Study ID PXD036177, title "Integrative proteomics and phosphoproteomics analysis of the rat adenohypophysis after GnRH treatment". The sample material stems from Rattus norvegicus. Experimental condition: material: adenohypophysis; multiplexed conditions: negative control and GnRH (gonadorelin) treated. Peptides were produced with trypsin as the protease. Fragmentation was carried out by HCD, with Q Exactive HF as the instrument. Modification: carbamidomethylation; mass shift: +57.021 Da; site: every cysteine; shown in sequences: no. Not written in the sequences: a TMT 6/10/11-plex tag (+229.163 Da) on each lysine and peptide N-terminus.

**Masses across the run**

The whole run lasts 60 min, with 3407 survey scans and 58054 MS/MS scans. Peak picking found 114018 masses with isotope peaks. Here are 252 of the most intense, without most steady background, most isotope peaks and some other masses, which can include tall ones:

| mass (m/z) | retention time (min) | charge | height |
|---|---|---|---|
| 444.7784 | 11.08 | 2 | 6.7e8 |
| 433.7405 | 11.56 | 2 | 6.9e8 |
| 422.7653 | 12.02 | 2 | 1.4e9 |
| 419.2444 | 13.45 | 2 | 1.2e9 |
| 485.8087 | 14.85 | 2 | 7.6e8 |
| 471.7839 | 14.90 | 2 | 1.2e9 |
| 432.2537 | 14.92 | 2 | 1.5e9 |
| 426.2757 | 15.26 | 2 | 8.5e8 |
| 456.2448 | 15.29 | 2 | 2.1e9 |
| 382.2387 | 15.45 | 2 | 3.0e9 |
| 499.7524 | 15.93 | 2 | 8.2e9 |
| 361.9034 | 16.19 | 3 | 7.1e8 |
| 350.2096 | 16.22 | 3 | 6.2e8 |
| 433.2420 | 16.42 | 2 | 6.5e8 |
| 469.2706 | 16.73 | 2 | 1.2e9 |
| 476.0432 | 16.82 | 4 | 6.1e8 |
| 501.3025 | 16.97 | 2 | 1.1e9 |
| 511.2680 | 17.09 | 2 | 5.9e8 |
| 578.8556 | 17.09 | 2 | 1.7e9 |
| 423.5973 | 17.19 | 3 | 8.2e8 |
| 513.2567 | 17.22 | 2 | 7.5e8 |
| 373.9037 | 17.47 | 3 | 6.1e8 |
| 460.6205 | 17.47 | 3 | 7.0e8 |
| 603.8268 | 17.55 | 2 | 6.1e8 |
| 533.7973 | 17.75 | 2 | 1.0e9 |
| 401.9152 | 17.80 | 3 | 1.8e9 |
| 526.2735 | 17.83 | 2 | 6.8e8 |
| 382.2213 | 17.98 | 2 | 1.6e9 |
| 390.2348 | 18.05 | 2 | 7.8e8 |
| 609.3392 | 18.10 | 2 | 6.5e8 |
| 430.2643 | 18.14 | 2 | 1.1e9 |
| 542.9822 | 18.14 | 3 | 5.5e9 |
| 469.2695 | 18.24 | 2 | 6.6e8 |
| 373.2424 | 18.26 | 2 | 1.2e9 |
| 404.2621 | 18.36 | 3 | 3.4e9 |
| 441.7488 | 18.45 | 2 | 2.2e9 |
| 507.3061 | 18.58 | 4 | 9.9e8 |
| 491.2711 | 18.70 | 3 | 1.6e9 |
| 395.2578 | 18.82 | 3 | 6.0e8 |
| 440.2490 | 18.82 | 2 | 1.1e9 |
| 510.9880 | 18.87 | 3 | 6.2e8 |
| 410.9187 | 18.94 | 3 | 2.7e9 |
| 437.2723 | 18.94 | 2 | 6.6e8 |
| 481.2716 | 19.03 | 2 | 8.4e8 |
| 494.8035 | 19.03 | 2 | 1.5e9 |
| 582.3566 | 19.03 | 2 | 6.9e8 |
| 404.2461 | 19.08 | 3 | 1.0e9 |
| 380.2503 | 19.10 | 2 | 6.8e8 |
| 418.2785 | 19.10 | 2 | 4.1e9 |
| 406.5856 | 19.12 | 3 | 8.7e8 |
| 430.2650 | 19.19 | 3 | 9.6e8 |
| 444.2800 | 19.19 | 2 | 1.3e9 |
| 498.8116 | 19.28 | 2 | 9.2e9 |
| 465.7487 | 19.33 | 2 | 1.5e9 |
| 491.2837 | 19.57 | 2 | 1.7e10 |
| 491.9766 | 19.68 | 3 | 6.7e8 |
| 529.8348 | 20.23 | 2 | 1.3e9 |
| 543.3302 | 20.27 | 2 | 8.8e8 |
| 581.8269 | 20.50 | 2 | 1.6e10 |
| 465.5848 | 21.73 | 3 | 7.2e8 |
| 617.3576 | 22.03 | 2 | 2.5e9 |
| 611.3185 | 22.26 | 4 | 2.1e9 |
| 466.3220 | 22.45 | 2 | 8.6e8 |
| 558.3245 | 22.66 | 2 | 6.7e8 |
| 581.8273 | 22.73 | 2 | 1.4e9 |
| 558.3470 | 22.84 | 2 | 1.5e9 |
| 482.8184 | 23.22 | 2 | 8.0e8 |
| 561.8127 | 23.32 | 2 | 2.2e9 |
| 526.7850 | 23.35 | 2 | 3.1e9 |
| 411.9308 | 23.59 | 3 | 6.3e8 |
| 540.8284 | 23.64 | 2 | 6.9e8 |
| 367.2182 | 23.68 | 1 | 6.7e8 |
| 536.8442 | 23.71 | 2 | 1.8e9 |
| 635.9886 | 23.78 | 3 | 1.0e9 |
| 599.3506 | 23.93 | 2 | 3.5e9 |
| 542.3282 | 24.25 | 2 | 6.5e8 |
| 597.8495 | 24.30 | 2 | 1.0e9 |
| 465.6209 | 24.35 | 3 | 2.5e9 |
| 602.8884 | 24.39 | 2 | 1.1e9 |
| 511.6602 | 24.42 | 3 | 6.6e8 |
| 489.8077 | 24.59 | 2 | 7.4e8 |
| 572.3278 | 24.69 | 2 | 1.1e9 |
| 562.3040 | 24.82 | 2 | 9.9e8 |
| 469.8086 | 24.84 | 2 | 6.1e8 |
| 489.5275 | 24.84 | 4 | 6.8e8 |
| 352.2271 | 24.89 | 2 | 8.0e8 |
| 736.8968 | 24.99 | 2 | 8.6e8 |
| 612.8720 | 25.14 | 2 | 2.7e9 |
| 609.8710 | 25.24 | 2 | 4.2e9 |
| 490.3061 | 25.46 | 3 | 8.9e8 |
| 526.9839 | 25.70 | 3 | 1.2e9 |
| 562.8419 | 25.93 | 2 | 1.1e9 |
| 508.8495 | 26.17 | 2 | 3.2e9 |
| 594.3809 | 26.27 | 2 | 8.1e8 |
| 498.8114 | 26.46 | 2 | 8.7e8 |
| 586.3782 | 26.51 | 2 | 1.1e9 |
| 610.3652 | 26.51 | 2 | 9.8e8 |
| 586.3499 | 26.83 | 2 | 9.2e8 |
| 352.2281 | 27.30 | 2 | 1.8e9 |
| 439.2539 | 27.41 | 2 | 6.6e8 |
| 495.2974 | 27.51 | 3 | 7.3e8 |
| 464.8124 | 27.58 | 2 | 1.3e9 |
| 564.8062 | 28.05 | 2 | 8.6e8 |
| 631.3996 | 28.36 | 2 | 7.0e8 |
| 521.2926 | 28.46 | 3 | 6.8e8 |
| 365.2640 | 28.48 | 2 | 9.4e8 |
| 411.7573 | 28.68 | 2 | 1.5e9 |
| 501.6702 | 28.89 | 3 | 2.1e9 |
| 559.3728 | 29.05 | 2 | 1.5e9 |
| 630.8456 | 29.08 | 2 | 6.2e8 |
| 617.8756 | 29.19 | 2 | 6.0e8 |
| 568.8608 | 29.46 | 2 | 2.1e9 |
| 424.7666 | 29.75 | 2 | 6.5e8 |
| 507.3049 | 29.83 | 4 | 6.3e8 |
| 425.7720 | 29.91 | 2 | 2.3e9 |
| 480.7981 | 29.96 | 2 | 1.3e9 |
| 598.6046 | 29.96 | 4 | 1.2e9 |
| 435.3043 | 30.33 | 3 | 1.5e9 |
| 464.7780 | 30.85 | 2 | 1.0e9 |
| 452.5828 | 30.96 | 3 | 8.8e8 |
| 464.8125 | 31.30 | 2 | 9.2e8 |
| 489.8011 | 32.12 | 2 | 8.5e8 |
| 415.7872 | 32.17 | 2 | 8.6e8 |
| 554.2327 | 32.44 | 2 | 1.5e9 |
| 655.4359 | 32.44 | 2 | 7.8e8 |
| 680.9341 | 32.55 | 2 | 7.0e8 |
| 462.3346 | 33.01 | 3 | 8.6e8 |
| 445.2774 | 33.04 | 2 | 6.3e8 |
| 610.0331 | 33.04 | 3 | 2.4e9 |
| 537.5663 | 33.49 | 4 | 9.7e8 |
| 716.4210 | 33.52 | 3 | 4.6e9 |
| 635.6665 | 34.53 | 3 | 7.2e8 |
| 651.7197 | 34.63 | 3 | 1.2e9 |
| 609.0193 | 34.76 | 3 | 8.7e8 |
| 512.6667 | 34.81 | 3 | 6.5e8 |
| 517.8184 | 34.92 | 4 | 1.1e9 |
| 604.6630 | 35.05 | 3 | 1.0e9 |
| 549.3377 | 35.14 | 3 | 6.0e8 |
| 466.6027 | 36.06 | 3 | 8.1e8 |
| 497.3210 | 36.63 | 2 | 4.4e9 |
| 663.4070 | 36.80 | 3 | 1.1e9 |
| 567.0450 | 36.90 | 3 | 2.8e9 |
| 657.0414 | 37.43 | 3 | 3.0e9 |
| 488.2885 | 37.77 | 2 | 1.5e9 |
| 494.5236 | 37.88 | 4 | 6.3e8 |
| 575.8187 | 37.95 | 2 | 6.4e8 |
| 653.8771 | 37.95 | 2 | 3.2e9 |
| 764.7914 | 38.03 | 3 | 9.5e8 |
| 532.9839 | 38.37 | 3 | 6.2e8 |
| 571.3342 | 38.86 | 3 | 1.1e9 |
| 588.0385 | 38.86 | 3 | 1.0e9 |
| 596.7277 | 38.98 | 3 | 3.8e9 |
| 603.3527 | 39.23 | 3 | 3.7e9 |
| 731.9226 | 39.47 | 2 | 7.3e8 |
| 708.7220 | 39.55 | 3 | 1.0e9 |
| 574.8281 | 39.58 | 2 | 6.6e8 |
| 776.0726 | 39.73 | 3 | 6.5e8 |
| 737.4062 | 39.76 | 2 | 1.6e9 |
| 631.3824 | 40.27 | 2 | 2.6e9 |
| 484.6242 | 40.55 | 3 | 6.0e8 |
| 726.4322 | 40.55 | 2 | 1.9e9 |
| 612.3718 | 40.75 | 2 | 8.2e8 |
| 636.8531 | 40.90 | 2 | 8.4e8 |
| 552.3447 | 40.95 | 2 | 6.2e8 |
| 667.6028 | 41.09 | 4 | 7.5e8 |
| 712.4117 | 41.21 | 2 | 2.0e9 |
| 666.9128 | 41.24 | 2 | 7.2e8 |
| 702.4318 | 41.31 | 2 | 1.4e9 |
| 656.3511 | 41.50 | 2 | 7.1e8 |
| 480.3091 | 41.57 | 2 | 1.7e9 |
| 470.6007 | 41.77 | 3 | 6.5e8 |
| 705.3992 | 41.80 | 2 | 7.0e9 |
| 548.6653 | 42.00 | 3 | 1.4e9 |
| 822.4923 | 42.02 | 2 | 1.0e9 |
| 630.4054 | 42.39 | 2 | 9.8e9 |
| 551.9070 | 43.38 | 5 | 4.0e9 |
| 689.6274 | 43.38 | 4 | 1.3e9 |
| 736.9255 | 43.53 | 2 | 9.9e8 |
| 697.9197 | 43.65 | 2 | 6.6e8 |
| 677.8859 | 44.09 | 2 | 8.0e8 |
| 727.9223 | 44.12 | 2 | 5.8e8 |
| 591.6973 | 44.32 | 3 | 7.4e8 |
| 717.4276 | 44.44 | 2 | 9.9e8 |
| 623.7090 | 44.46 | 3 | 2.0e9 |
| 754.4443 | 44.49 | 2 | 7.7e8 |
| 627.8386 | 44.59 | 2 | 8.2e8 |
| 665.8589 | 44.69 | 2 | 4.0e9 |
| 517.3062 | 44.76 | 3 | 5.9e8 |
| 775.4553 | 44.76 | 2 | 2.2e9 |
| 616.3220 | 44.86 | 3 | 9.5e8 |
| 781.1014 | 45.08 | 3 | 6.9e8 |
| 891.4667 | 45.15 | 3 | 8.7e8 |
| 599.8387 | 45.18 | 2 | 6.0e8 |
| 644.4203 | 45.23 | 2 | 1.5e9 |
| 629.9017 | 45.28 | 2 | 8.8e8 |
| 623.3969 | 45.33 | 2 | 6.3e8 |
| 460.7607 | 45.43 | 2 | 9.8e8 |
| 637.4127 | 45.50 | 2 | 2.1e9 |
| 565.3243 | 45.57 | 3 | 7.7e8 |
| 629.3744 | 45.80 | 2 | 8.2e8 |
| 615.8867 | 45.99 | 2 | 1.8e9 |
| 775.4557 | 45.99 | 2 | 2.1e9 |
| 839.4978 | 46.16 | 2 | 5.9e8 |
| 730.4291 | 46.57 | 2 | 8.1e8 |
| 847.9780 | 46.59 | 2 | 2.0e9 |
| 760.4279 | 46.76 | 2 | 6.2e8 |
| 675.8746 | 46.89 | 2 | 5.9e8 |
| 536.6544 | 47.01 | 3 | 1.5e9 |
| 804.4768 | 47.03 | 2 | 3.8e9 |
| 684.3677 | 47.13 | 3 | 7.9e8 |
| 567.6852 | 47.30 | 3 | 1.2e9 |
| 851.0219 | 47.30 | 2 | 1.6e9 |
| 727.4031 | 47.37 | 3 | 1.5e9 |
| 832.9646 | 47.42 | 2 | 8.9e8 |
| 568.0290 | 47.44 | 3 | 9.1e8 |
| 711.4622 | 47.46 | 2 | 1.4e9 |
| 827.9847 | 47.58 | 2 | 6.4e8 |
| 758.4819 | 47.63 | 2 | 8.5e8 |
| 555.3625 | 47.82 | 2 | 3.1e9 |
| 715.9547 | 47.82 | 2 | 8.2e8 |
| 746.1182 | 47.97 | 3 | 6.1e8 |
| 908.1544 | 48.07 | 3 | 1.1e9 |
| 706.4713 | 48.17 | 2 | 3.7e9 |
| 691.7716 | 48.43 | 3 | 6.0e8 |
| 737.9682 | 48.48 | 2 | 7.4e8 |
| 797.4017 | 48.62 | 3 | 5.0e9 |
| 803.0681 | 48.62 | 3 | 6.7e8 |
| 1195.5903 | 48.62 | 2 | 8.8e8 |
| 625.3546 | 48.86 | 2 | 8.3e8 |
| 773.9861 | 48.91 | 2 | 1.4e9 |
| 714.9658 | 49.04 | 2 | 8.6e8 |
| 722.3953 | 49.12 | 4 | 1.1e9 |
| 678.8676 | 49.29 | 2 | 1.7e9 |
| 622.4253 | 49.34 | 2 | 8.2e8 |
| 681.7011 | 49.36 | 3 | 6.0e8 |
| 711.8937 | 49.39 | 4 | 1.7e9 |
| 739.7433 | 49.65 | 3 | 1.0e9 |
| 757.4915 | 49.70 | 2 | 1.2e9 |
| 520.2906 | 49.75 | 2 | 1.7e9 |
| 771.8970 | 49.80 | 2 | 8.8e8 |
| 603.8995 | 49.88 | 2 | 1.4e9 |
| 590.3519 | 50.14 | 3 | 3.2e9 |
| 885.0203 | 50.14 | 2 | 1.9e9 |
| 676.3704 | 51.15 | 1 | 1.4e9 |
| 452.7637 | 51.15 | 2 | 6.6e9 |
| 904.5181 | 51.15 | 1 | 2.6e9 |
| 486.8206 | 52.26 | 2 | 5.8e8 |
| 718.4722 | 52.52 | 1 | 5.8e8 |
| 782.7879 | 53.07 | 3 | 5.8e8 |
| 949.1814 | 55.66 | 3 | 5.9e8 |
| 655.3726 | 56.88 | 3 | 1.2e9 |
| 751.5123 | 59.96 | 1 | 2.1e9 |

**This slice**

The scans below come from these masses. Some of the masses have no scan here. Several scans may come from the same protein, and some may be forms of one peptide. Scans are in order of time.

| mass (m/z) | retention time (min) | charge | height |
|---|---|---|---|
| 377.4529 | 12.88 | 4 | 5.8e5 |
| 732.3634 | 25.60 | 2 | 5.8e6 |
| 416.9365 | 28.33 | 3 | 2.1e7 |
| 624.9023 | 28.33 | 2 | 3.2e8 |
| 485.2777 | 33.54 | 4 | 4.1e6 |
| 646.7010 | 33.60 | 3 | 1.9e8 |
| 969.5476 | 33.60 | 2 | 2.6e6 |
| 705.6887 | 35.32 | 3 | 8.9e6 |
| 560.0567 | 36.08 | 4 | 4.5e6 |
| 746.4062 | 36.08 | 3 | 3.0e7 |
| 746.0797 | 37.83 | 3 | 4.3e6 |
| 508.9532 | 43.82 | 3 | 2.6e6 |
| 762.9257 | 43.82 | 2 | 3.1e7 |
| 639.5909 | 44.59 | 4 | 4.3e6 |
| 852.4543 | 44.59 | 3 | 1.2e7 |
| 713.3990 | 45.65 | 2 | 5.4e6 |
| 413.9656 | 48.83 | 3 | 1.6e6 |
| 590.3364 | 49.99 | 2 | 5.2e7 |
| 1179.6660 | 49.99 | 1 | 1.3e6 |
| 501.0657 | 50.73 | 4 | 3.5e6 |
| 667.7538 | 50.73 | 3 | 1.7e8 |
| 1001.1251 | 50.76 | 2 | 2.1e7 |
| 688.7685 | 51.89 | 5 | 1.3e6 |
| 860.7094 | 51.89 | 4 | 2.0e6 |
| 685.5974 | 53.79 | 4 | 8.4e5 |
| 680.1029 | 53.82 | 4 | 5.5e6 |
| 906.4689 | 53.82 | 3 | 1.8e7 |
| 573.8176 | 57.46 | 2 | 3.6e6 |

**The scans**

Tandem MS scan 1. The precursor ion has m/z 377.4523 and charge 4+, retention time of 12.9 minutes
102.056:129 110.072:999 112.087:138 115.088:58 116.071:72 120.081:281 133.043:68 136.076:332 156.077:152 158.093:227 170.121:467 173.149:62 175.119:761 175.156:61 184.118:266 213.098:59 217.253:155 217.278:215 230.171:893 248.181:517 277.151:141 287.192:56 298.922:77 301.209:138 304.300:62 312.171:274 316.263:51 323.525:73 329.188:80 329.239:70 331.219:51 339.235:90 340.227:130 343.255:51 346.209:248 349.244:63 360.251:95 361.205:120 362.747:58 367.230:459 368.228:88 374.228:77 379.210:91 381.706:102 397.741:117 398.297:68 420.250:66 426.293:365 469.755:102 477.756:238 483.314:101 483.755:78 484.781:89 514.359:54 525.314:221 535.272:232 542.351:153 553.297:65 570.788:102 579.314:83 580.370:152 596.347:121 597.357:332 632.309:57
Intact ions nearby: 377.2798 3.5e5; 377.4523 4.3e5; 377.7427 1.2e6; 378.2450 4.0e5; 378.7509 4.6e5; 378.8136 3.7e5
Peak labels: H immonium 110.072, R-NH3 immonium 112.087, F immonium 120.081, C(cam) immonium 133.043, y1-NH3 158.093, y1 175.119, b1 2+ 184.118, whole tag 230.171, b3 2+ 277.151, a1 339.235, y3 2+ 340.227, b1 367.230, y4 2+ 397.741, y5 2+ 477.756, y6 2+ 535.272, b3 553.297, y7 2+ 570.788
Best candidate: HADCDKFR [0.99]

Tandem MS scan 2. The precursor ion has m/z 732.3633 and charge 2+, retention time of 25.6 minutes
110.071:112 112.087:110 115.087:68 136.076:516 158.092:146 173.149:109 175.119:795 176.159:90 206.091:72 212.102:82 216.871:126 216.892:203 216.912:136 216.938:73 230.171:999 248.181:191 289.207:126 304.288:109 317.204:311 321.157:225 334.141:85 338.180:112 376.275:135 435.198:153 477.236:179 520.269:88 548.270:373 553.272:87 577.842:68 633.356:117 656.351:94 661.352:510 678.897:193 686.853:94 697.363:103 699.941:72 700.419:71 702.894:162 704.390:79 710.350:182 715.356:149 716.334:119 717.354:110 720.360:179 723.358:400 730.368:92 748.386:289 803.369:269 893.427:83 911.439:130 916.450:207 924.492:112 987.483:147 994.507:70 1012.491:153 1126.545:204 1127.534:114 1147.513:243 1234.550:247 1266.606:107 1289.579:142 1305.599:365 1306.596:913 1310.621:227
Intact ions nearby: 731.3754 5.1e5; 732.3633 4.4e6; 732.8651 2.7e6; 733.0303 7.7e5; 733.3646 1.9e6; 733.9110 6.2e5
Peak labels: R-NH3 immonium 112.087, Y immonium 136.076, y1-NH3 158.092, y1 175.119, whole tag 230.171, a1 289.207, b1 317.204, y2-NH3 321.157, y2 338.180, y3-NH3 435.198, b2 477.236, a3 520.269, b3 548.270, y4 553.272, a4 633.356, b4 661.352, y5 716.334, precursor-H2O 2+ 723.358, b5-H2O 730.368, b5 748.386, y6 803.369, b6-H2O 893.427, b6 911.439, y7 916.450, y8 987.483, b7 1012.491, b8 1126.545, y9 1147.513, b9 1289.579
Best candidate: SCAISYTNYR [0.99]

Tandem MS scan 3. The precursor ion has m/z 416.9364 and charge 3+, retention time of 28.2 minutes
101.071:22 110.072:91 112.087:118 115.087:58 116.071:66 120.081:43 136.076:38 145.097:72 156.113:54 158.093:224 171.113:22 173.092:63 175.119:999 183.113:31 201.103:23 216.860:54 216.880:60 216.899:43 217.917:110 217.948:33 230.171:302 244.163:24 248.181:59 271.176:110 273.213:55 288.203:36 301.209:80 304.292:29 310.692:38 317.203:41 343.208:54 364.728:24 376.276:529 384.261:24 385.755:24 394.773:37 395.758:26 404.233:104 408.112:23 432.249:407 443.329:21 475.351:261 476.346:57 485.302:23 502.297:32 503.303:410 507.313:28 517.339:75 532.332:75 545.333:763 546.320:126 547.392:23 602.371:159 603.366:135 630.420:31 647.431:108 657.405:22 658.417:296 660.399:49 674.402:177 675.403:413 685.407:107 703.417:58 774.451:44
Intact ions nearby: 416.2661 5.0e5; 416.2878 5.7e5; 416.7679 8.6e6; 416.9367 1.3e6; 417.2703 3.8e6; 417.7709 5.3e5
Peak labels: whole tag 230.171, b1 317.203, y1 376.276, b2 404.233, y2 475.351, b3 503.303, b4 602.371, y4 647.431, b5-H2O 685.407, b5 703.417, b6 774.451
Best candidate: SSVVTAVK [0.99]

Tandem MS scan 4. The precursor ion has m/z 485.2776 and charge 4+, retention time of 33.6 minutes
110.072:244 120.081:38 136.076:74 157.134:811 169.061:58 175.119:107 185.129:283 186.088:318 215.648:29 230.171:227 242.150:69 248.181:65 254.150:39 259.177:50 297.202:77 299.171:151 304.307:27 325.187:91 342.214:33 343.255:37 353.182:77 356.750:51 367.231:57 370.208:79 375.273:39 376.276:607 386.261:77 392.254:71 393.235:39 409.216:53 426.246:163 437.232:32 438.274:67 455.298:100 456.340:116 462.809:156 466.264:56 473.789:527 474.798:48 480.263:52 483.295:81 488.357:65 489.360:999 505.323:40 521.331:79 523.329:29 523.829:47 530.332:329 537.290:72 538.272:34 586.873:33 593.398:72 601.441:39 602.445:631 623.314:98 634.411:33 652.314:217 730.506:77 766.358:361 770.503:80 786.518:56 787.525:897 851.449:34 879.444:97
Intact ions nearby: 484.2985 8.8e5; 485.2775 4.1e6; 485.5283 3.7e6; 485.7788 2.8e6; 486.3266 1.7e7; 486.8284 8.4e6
Peak labels: Y immonium 136.076, y1 175.119, whole tag 230.171, y5 2+ 392.254, b1 393.235, y4-NH3 409.216, y4 426.246, y6 2+ 473.789, b2 480.263, y7 2+ 530.332, b3 537.290, y8 2+ 586.873, int(IYK) 634.411, b4 652.314, b5 766.358, a6 851.449, b6 879.444
Best candidate: YSGDNLIYKPPGR [0.99]

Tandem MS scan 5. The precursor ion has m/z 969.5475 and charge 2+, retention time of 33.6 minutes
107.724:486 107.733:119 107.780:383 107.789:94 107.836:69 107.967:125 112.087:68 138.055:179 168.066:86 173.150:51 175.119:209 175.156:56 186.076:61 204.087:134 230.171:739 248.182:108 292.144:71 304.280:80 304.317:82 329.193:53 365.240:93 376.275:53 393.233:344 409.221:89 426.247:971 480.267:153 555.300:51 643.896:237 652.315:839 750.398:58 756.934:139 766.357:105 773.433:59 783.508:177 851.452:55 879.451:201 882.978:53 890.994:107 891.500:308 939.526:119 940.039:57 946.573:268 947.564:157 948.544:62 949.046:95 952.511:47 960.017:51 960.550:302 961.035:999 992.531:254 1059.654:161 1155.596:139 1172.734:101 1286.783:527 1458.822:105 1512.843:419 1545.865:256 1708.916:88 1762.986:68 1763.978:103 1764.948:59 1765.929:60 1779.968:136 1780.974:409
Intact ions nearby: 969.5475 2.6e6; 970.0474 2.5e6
The same neutral mass as scan 4, in a different charge state and at about the same time. The peaks in common include scan 4's b1, b2, b4, b5, b6, y1 and y4.
Peak labels: R-NH3 immonium 112.087, y1 175.119, whole tag 230.171, y3 329.193, a1 365.240, b1 393.233, y4-NH3 409.221, y4 426.247, b2 480.267, y9 2+ 643.896, b4 652.315, b9 2+ 756.934, b5 766.357, y12 2+ 773.433, y5 783.508, a6 851.452, b6 879.451, y6 946.573, precursor-H2O 2+ 960.550, precursor-NH3 2+ 961.035, b7 992.531, y7 1059.654, b8 1155.596, y8 1172.734, y9 1286.783, y11 1458.822, b9 1512.843, y12 1545.865, b12 1763.978
Best candidate: YSGDNLIYKPPGR [0.99]

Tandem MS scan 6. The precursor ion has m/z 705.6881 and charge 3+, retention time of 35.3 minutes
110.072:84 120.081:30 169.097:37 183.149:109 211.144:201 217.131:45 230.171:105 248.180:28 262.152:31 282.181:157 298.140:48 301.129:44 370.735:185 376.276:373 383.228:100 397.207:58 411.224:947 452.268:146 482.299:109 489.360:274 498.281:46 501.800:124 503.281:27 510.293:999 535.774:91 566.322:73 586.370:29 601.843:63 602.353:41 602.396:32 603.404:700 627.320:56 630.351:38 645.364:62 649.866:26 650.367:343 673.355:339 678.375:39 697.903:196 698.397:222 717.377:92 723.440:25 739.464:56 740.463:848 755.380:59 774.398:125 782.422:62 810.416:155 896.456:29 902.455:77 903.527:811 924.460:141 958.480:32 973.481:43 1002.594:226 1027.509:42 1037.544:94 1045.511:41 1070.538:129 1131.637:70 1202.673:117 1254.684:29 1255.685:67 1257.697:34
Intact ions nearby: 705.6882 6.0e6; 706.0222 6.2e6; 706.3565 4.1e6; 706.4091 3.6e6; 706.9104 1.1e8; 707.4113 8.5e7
Peak labels: H immonium 110.072, F immonium 120.081, whole tag 230.171, y2 262.152, y4 498.281, b2 503.281, y9 2+ 535.774, b3 602.353, y5 627.320, b4 717.377, y6 755.380, b5 774.398, y7 902.455, b7 958.480, y8 973.481, b8-H2O 1027.509, b8 1045.511, y9 1070.538
Best candidate: WSVDGPSSPAFQEHVSR [0.90]

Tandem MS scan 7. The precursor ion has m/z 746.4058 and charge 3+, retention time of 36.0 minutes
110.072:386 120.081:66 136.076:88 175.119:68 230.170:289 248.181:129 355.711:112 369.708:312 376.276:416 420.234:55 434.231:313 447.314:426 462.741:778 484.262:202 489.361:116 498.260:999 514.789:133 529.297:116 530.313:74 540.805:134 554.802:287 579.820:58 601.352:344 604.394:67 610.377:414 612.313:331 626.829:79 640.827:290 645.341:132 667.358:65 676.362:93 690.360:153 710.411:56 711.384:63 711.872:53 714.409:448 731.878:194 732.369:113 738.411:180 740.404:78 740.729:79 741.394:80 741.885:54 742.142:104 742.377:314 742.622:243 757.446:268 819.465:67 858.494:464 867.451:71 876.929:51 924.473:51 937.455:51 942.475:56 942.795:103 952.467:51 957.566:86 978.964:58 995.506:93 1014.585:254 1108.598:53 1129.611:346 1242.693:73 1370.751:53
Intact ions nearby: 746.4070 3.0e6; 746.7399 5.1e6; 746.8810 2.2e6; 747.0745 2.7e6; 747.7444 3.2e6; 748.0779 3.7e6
Peak labels: H immonium 110.072, F immonium 120.081, Y immonium 136.076, whole tag 230.170, b5 2+ 369.708, y1 376.276, b6 2+ 434.231, y2 447.314, b7 2+ 462.741, b8 2+ 498.260, b3 530.313, b9 2+ 554.802, b4 601.352, y3 610.377, b10 2+ 612.313, b11 2+ 640.827, b12 2+ 690.360, a5 710.411, b13-H2O 2+ 731.878, b13-NH3 2+ 732.369, b5 738.411, precursor-H2O 3+ 740.404, precursor-NH3 3+ 740.729, y12-H2O 2+ 741.394, y12-NH3 2+ 741.885, y4 757.446, y5 858.494, b6 867.451, b7 924.473, y6 957.566, b8 995.506, y7 1014.585, b9 1108.598, y8 1129.611, y9 1242.693, y11 1370.751
Best candidate: AQTAHEGALN[+0.9840]GVTFYAK [0.99]

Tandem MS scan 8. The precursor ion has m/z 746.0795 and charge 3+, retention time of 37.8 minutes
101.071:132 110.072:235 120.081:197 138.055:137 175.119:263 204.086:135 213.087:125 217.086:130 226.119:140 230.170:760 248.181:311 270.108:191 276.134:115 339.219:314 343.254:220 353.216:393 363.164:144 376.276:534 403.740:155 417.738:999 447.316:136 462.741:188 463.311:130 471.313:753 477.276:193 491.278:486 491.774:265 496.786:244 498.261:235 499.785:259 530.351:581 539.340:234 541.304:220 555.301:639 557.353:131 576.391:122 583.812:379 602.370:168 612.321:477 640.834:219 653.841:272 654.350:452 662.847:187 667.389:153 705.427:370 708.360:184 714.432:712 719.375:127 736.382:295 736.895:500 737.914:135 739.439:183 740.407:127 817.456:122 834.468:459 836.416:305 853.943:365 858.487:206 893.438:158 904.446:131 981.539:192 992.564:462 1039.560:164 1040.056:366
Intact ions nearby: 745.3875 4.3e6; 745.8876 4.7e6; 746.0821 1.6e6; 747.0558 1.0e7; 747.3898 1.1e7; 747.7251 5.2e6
Against scan 7, the neutral mass is about 0.98 Da lighter. Recurring here: that scan's b7 2+, b8 2+, y1, y2 and y5.
Peak labels: Q immonium 101.071, H immonium 110.072, F immonium 120.081, whole tag 230.170, y1 376.276, y2 447.316, b7 2+ 462.741, b8 2+ 498.261, y4-H2O 739.439, precursor-NH3 3+ 740.407, y14 2+ 853.943, y5 858.487
Best candidate: AQTAHEGALNGVTFYAK [0.90]
Likely interfering peptide: M[+15.9949]APYQGPDAAPGALDYK/3 at m/z 747.06, with y2 539.340, b4 708.360, b5 836.416, b6 893.438, y7 992.564

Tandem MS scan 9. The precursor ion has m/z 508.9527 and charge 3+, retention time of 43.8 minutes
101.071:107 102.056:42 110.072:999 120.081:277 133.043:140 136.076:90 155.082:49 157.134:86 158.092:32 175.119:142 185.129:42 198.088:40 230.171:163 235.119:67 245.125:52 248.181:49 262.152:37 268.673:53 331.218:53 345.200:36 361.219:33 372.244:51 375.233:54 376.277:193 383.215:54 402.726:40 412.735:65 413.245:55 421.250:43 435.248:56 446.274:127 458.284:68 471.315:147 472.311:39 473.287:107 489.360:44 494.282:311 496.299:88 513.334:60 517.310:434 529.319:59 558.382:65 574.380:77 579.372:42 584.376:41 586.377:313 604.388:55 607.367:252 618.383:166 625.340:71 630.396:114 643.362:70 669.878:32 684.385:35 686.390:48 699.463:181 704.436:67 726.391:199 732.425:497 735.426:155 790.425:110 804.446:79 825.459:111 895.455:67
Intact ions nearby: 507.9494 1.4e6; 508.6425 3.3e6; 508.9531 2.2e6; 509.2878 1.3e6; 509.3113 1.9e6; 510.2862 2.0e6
Peak labels: Q immonium 101.071, C(cam) immonium 133.043, Y immonium 136.076, y1-NH3 158.092, y1 175.119, whole tag 230.171, y2-NH3 245.125, y2 262.152, b1 331.218, y3 375.233, y4 446.274, b2 494.282, y5 517.310, a3 579.372, b3 607.367, y6 630.396, b4 735.426, y7 790.425, b5 895.455
Best candidate: TYIQCIAAISR [0.99]
Likely interfering peptide: VGSLIVTELHAR/3 at m/z 508.64, with y3 383.215, y4 496.299, b4 586.377, y5 625.340, b5 699.463, y6 726.391, y7 825.459

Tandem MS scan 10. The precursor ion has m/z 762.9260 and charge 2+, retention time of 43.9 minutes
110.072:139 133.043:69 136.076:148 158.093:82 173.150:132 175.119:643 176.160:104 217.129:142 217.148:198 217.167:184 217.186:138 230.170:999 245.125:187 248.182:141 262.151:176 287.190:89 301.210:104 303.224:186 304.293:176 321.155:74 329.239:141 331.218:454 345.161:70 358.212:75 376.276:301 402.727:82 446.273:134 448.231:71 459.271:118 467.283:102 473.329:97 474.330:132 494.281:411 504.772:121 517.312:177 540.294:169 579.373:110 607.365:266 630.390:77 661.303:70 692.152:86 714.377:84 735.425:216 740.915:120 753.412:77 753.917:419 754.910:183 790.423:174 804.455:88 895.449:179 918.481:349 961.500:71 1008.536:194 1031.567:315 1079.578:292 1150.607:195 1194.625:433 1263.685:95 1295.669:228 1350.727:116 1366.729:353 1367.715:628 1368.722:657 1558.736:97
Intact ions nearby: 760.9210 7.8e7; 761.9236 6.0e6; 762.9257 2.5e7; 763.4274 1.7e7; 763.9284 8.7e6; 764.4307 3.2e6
The same neutral mass as scan 9, at another charge and at about the same time. The peaks in common include that scan's b4, b5, y1, y2, y4, y5, y6 and y7.
Peak labels: C(cam) immonium 133.043, Y immonium 136.076, y1-NH3 158.093, y1 175.119, whole tag 230.170, y2-NH3 245.125, y2 262.151, a1 303.224, b1 331.218, int(CIA) 345.161, y3-NH3 358.212, y4 446.273, b2 494.281, y5 517.312, a3 579.373, b3 607.365, y6 630.390, b4 735.425, precursor-H2O 2+ 753.917, y7 790.423, b5 895.449, y8 918.481, b6 1008.536, y9 1031.567, b7 1079.578, b8 1150.607, y10 1194.625, b9 1263.685, b10 1350.727
Best candidate: TYIQCIAAISR [0.99]

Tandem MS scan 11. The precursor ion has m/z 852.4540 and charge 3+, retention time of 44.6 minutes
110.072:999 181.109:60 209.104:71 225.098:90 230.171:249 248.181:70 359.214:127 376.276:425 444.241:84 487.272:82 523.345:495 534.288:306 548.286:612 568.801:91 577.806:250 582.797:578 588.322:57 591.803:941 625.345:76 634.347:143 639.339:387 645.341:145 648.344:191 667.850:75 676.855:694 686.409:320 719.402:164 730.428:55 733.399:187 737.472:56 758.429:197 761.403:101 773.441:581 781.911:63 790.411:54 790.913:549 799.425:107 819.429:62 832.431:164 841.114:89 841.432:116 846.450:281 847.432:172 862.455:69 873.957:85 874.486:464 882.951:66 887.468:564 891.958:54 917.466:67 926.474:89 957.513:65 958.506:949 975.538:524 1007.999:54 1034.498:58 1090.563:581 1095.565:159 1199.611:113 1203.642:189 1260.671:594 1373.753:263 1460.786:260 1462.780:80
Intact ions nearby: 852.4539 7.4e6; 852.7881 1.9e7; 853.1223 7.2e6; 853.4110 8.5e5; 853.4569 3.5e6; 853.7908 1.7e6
Peak labels: H immonium 110.072, int(AH-CO) 181.109, int(AH) 209.104, int(HS) 225.098, whole tag 230.171, b1 359.214, y1 376.276, b2 487.272, y2 523.345, b8 2+ 548.286, b9-H2O 2+ 582.797, b3 588.322, b9 2+ 591.803, b10-H2O 2+ 639.339, b4 645.341, b10 2+ 648.344, b11-H2O 2+ 667.850, b11 2+ 676.855, y3 686.409, a5 730.428, b12 2+ 733.399, b5 758.429, y4 773.441, b13-H2O 2+ 781.911, b13 2+ 790.913, y12 2+ 799.425, b14-H2O 2+ 832.431, b14 2+ 841.432, precursor-H2O 3+ 846.450, y5 874.486, b15-H2O 2+ 882.951, b6 887.468, b15 2+ 891.958, b16-H2O 2+ 926.474, b7 958.506, y6 975.538, b17-H2O 2+ 1007.999, y7 1090.563, b8 1095.565, y8 1203.642, y9 1260.671, y10 1373.753, y11 1460.786
Best candidate: EQTGLEAHSLGLDTTSYFK [0.99]

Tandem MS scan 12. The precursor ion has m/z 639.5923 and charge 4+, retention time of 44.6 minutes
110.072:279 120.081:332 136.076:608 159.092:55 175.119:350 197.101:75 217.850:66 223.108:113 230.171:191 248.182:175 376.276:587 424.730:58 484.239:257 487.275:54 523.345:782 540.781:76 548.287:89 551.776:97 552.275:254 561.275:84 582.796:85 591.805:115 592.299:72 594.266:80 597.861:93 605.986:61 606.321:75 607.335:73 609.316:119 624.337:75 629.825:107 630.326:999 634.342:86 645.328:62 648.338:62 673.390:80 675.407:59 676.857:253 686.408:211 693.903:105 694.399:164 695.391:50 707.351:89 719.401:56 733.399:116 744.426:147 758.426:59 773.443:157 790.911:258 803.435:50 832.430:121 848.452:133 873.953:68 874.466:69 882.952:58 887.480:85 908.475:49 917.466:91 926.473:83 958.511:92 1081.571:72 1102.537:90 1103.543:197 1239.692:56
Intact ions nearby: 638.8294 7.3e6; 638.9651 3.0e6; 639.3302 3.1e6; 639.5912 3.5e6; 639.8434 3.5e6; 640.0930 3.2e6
Same neutral mass as scan 11, in a different charge state and at about the same time. Recurring here: that scan's b10 2+, b11 2+, b12 2+, b13 2+, y1, y2, y3 and y4.
Peak labels: H immonium 110.072, F immonium 120.081, Y immonium 136.076, whole tag 230.171, y1 376.276, b2 487.275, y2 523.345, b8 2+ 548.287, b9-H2O 2+ 582.796, b9 2+ 591.805, b10 2+ 648.338, b11 2+ 676.857, y3 686.408, b12 2+ 733.399, b5 758.426, y4 773.443, b13 2+ 790.911, b14-H2O 2+ 832.430, b15-H2O 2+ 882.952, b16-H2O 2+ 926.473, b7 958.511
Best candidate: EQTGLEAHSLGLDTTSYFK [0.99]

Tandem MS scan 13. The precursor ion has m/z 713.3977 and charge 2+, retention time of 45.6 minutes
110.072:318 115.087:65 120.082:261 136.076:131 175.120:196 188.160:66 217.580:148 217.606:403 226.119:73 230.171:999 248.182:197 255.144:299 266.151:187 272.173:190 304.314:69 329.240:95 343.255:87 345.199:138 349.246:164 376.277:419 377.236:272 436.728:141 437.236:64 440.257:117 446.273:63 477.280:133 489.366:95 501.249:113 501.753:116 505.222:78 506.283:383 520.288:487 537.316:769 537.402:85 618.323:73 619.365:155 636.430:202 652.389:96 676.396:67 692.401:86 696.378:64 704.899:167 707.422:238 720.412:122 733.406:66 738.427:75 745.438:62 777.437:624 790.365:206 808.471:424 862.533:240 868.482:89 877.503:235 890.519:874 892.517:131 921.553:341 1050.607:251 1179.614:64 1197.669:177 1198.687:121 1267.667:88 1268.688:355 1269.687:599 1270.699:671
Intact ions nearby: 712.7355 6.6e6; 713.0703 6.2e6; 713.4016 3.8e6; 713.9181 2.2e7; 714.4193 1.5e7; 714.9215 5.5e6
Peak labels: F immonium 120.082, whole tag 230.171, b1 345.199, y1 376.277, y2 489.366, b2 505.222, b3 618.323, y3 636.430, b5 790.365, y5 808.471, y6 921.553
Best candidate: N[+0.9840]CIGDFLK [0.99]

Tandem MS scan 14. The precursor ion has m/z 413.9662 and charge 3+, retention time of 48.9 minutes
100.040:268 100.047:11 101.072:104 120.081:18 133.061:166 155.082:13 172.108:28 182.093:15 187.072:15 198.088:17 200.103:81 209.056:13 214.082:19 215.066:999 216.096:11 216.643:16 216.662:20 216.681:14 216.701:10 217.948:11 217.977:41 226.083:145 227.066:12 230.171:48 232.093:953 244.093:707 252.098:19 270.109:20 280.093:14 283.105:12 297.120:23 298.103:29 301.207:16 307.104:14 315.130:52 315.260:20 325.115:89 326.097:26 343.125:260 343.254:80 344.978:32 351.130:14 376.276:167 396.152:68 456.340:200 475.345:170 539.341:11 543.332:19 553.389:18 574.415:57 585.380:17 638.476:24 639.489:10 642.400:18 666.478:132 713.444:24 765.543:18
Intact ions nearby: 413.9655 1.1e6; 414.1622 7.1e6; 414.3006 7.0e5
Peak labels: whole tag 230.171, a1 315.260, b1 343.254, y1 376.276, b2 456.340, y2 475.345, b3 553.389, y3 574.415, b4 666.478, b5 765.543
Best candidate: IIPLVVK [0.95] or LIPLVVK [0.05]
Mass alone cannot separate the I and L versions.

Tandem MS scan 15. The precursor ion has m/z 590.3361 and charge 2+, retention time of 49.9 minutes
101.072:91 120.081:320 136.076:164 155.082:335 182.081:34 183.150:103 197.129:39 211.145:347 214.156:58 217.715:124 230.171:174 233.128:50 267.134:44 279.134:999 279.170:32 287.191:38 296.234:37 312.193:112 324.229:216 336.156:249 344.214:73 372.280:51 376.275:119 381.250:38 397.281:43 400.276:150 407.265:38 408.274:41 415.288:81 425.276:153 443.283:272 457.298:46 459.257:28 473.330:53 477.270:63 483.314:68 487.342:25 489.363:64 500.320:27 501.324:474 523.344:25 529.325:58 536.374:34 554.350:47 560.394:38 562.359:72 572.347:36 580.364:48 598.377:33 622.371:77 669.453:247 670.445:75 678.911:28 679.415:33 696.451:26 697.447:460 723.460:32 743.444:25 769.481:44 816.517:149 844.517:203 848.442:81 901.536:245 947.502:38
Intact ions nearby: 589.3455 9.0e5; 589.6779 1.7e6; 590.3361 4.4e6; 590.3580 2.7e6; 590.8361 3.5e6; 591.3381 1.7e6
Peak labels: F immonium 120.081, Y immonium 136.076, int(GP) 155.082, y1 182.081, int(PV) 197.129, whole tag 230.171, y2 279.134, b1 287.191, int(LTP) 312.193, y3 336.156, a2 372.280, b2 400.276, a3 473.330, b3-H2O 483.314, b3 501.324, b4-H2O 580.364, b4 598.377, a5 669.453, b5 697.447, a6 816.517, b6 844.517, b7 901.536
Best candidate: GLTPVFGPY [0.99]

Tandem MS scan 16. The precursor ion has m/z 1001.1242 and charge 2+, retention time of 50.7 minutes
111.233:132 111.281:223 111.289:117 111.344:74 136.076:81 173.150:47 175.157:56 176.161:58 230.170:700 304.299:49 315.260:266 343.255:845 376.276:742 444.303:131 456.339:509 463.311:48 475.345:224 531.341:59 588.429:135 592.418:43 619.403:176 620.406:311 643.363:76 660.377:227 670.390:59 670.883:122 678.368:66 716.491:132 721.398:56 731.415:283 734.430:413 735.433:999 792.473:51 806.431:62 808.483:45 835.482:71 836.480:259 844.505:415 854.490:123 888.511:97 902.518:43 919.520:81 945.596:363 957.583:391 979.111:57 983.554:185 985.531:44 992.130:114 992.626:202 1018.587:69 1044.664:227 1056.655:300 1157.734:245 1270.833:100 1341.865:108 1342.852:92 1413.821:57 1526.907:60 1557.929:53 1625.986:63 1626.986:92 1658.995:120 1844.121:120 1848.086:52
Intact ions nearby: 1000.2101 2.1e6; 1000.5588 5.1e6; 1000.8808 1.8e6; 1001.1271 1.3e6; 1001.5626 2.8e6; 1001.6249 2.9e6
Peak labels: whole tag 230.170, a1 315.260, b1 343.255, y1 376.276, b2 444.303, y2 475.345, b3 531.341, y3 588.429, b4 660.377, y4 716.491, b5 731.415, b6 844.505, y6 945.596, b7 957.583, y7 1044.664, b8 1056.655, y9 1270.833, y10 1341.865, b11 1413.821, b12 1526.907, y12 1557.929, b13 1625.986, b13 isotope 1626.986, y13 1658.995
Best candidate: ITSEALLVTQQLVK [0.99]

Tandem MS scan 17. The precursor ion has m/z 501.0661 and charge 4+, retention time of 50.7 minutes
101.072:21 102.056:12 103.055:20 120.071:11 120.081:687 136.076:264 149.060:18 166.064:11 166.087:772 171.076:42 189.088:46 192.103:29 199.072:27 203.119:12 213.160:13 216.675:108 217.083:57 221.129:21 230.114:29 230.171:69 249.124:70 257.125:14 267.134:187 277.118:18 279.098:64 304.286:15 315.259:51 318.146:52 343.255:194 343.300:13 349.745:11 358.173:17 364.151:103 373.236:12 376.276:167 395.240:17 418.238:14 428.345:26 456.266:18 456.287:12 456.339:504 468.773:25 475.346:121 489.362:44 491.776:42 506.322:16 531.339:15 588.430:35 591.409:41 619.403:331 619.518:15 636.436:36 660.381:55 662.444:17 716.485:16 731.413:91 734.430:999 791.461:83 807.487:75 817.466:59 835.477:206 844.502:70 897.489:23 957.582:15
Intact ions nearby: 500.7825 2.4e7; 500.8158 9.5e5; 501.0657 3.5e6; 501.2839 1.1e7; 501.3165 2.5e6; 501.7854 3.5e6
Same neutral mass as scan 16, in a different charge state and at about the same time. The peaks in common include scan 16's b4, b5, b6, b7, y1, y2, y3 and y4.
Peak labels: Q immonium 101.072, E immonium 102.056, whole tag 230.171, a1 315.259, b1 343.255, y1 376.276, y2 475.346, b3 531.339, y3 588.430, b4 660.381, y10-H2O 2+ 662.444, y4 716.485, b5 731.413, b6 844.502, b7 957.582
Best candidate: ITSEALLVTQQLVK [0.90]

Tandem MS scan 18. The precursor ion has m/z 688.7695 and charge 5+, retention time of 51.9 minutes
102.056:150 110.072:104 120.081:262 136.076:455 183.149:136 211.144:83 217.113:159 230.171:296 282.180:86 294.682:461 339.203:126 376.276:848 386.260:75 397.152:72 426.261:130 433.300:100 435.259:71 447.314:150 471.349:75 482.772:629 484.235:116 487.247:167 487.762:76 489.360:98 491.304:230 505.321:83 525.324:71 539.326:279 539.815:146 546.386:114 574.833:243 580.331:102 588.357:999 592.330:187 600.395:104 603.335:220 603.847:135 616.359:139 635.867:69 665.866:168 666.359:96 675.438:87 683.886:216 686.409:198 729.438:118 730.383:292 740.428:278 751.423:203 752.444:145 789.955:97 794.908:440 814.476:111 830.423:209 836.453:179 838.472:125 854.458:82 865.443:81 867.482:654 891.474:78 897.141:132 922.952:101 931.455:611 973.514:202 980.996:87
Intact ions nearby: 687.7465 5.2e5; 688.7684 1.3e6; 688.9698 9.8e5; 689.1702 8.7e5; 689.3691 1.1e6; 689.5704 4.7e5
Peak labels: E immonium 102.056, H immonium 110.072, F immonium 120.081, Y immonium 136.076, int(PI-CO) 183.149, int(PI) 211.144, whole tag 230.171, y3 2+ 294.682, y1 376.276, int(IK) 471.349, y2 491.304, y3 588.357, b3 592.330, int(IKE) 600.395, b9 2+ 665.866, y7 2+ 683.886, int(IKEE) 729.438, b10 2+ 730.383, y8 2+ 740.428, y4 751.423, y9 2+ 789.955, b11 2+ 794.908, b12 2+ 830.423, b5 836.453, y10-H2O 2+ 838.472, b19 3+ 897.141, b14-NH3 2+ 922.952, b14 2+ 931.455, b6 973.514, b15 2+ 980.996
Best candidate: FSQMLHPIFEEASDVIKEEYPDK [0.99]

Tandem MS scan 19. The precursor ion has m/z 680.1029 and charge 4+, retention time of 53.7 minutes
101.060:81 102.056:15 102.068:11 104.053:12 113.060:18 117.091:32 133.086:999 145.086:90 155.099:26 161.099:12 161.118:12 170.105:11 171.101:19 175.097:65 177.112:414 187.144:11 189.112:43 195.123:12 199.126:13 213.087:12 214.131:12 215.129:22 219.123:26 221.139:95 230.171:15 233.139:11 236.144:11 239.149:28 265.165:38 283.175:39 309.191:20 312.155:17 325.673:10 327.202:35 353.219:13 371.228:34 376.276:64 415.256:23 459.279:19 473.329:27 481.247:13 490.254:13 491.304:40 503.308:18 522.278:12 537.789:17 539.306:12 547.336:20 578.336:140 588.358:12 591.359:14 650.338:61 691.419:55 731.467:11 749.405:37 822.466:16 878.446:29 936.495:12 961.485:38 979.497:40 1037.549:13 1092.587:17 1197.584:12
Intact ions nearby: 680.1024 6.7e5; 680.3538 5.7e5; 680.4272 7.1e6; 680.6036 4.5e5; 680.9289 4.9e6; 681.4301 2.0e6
Peak labels: E immonium 102.056, M immonium 104.053, whole tag 230.171, y1 376.276, y2 491.304, b2 522.278, y3 578.336, b3 650.338, y4 691.419, b4 749.405, y5 822.466, b5 878.446, y6 936.495, b6-H2O 961.485, b6 979.497, y7 1037.549, b7 1092.587, y8 1197.584
Best candidate: EYQVETIVDTLCTNMLSDK [0.99]

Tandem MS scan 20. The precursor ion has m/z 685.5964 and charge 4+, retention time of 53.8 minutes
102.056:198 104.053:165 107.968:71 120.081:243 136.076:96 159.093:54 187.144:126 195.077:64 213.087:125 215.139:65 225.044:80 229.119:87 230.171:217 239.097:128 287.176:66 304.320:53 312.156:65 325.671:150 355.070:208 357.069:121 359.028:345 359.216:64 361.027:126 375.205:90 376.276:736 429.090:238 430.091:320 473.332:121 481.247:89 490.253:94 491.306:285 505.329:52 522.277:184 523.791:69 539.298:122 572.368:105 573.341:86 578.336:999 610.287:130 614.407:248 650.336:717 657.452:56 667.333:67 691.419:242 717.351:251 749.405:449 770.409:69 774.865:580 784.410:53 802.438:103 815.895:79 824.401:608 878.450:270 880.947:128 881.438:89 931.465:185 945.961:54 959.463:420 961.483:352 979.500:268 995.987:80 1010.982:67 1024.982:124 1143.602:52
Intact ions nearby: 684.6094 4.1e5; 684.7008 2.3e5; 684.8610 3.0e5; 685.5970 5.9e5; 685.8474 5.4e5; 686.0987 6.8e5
Peak labels: nothing assigned
Best candidate: not identified

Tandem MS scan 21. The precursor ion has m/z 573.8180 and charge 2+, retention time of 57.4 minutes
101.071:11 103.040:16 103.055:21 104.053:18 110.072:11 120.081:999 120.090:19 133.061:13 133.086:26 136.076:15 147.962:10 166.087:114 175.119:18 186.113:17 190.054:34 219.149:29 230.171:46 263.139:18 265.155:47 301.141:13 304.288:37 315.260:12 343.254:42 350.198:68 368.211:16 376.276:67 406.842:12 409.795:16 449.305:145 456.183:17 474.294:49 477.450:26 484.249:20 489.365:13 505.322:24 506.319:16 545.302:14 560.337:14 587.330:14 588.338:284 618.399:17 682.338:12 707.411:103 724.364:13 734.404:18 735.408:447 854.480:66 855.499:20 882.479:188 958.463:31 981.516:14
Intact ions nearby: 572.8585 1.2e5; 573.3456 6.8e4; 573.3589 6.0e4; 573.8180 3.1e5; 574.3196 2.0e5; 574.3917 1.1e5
Peak labels: M immonium 104.053, F immonium 120.081, y1 166.087, whole tag 230.171, y2 265.155, a1 315.260, b1 343.254, b2 474.294, b3 588.338, a4 707.411, b4 735.408, a5 854.480, b5 882.479
Best candidate: LMNFFVF [0.99]

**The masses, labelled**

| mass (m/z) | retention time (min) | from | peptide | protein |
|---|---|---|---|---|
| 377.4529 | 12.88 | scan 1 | HADCDKFR | Erp44 |
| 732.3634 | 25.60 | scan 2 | SCAISYTNYR | Lss |
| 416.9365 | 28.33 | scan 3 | SSVVTAVK | Cand1 |
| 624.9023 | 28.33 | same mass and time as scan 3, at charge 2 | SSVVTAVK | Cand1 |
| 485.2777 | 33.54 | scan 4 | YSGDNLIYKPPGR | Erp44 |
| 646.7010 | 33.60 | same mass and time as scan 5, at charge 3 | YSGDNLIYKPPGR | Erp44 |
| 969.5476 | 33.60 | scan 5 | YSGDNLIYKPPGR | Erp44 |
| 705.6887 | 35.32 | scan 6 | WSVDGPSSPAFQEHVSR | Lss |
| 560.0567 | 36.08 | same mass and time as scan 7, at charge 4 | AQTAHEGALN[+0.9840]GVTFYAK | Lss |
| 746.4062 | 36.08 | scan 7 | AQTAHEGALN[+0.9840]GVTFYAK | Lss |
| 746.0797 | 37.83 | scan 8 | AQTAHEGALNGVTFYAK | Lss |
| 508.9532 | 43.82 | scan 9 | TYIQCIAAISR | Cand1 |
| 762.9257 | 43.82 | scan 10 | TYIQCIAAISR | Cand1 |
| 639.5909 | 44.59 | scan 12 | EQTGLEAHSLGLDTTSYFK | Lss |
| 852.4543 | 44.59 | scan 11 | EQTGLEAHSLGLDTTSYFK | Lss |
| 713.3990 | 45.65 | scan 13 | N[+0.9840]CIGDFLK | Cand1 |
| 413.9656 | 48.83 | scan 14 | IIPLVVK | Cand1 |
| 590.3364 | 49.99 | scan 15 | GLTPVFGPY | Mest |
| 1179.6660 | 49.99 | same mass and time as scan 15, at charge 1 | GLTPVFGPY | Mest |
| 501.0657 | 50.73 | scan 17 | ITSEALLVTQQLVK | Cand1 |
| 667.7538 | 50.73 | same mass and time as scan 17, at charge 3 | ITSEALLVTQQLVK | Cand1 |
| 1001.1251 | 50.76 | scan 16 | ITSEALLVTQQLVK | Cand1 |
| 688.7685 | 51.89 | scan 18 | FSQMLHPIFEEASDVIKEEYPDK | Erp44 |
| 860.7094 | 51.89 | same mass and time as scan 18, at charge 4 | FSQMLHPIFEEASDVIKEEYPDK | Erp44 |
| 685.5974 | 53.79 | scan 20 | unknown | - |
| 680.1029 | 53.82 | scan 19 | EYQVETIVDTLCTNMLSDK | Cand1 |
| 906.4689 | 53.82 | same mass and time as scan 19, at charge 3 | EYQVETIVDTLCTNMLSDK | Cand1 |
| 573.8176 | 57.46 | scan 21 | LMNFFVF | Mest |

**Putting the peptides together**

- Scans 1, 4, 5 and 18: 3 peptides of Endoplasmic reticulum resident protein 44 (Erp44, A6KJF6). These scans cover residues 60-82, 204-216 and 298-305 of its 406 residues.
- Scans 2, 6, 7, 8, 11 and 12: 4 peptides of Lanosterol synthase (Lss, P48450). These scans cover residues 48-66, 71-87, 349-365 and 700-709 of its 733 residues.
- Scans 3, 9, 10, 13, 14, 16, 17 and 19: 6 peptides of Cullin-associated NEDD8-dissociated protein 1 (Cand1, P97536). These scans cover residues 81-99, 233-243, 256-262, 535-548, 983-990 and 1006-1013 of its 1230 residues.
- Scans 15 and 21: 2 peptides of Mesoderm-specific transcript homolog protein (Mest, Q6P5P5). These scans cover residues 207-213 and 216-224 of its 335 residues.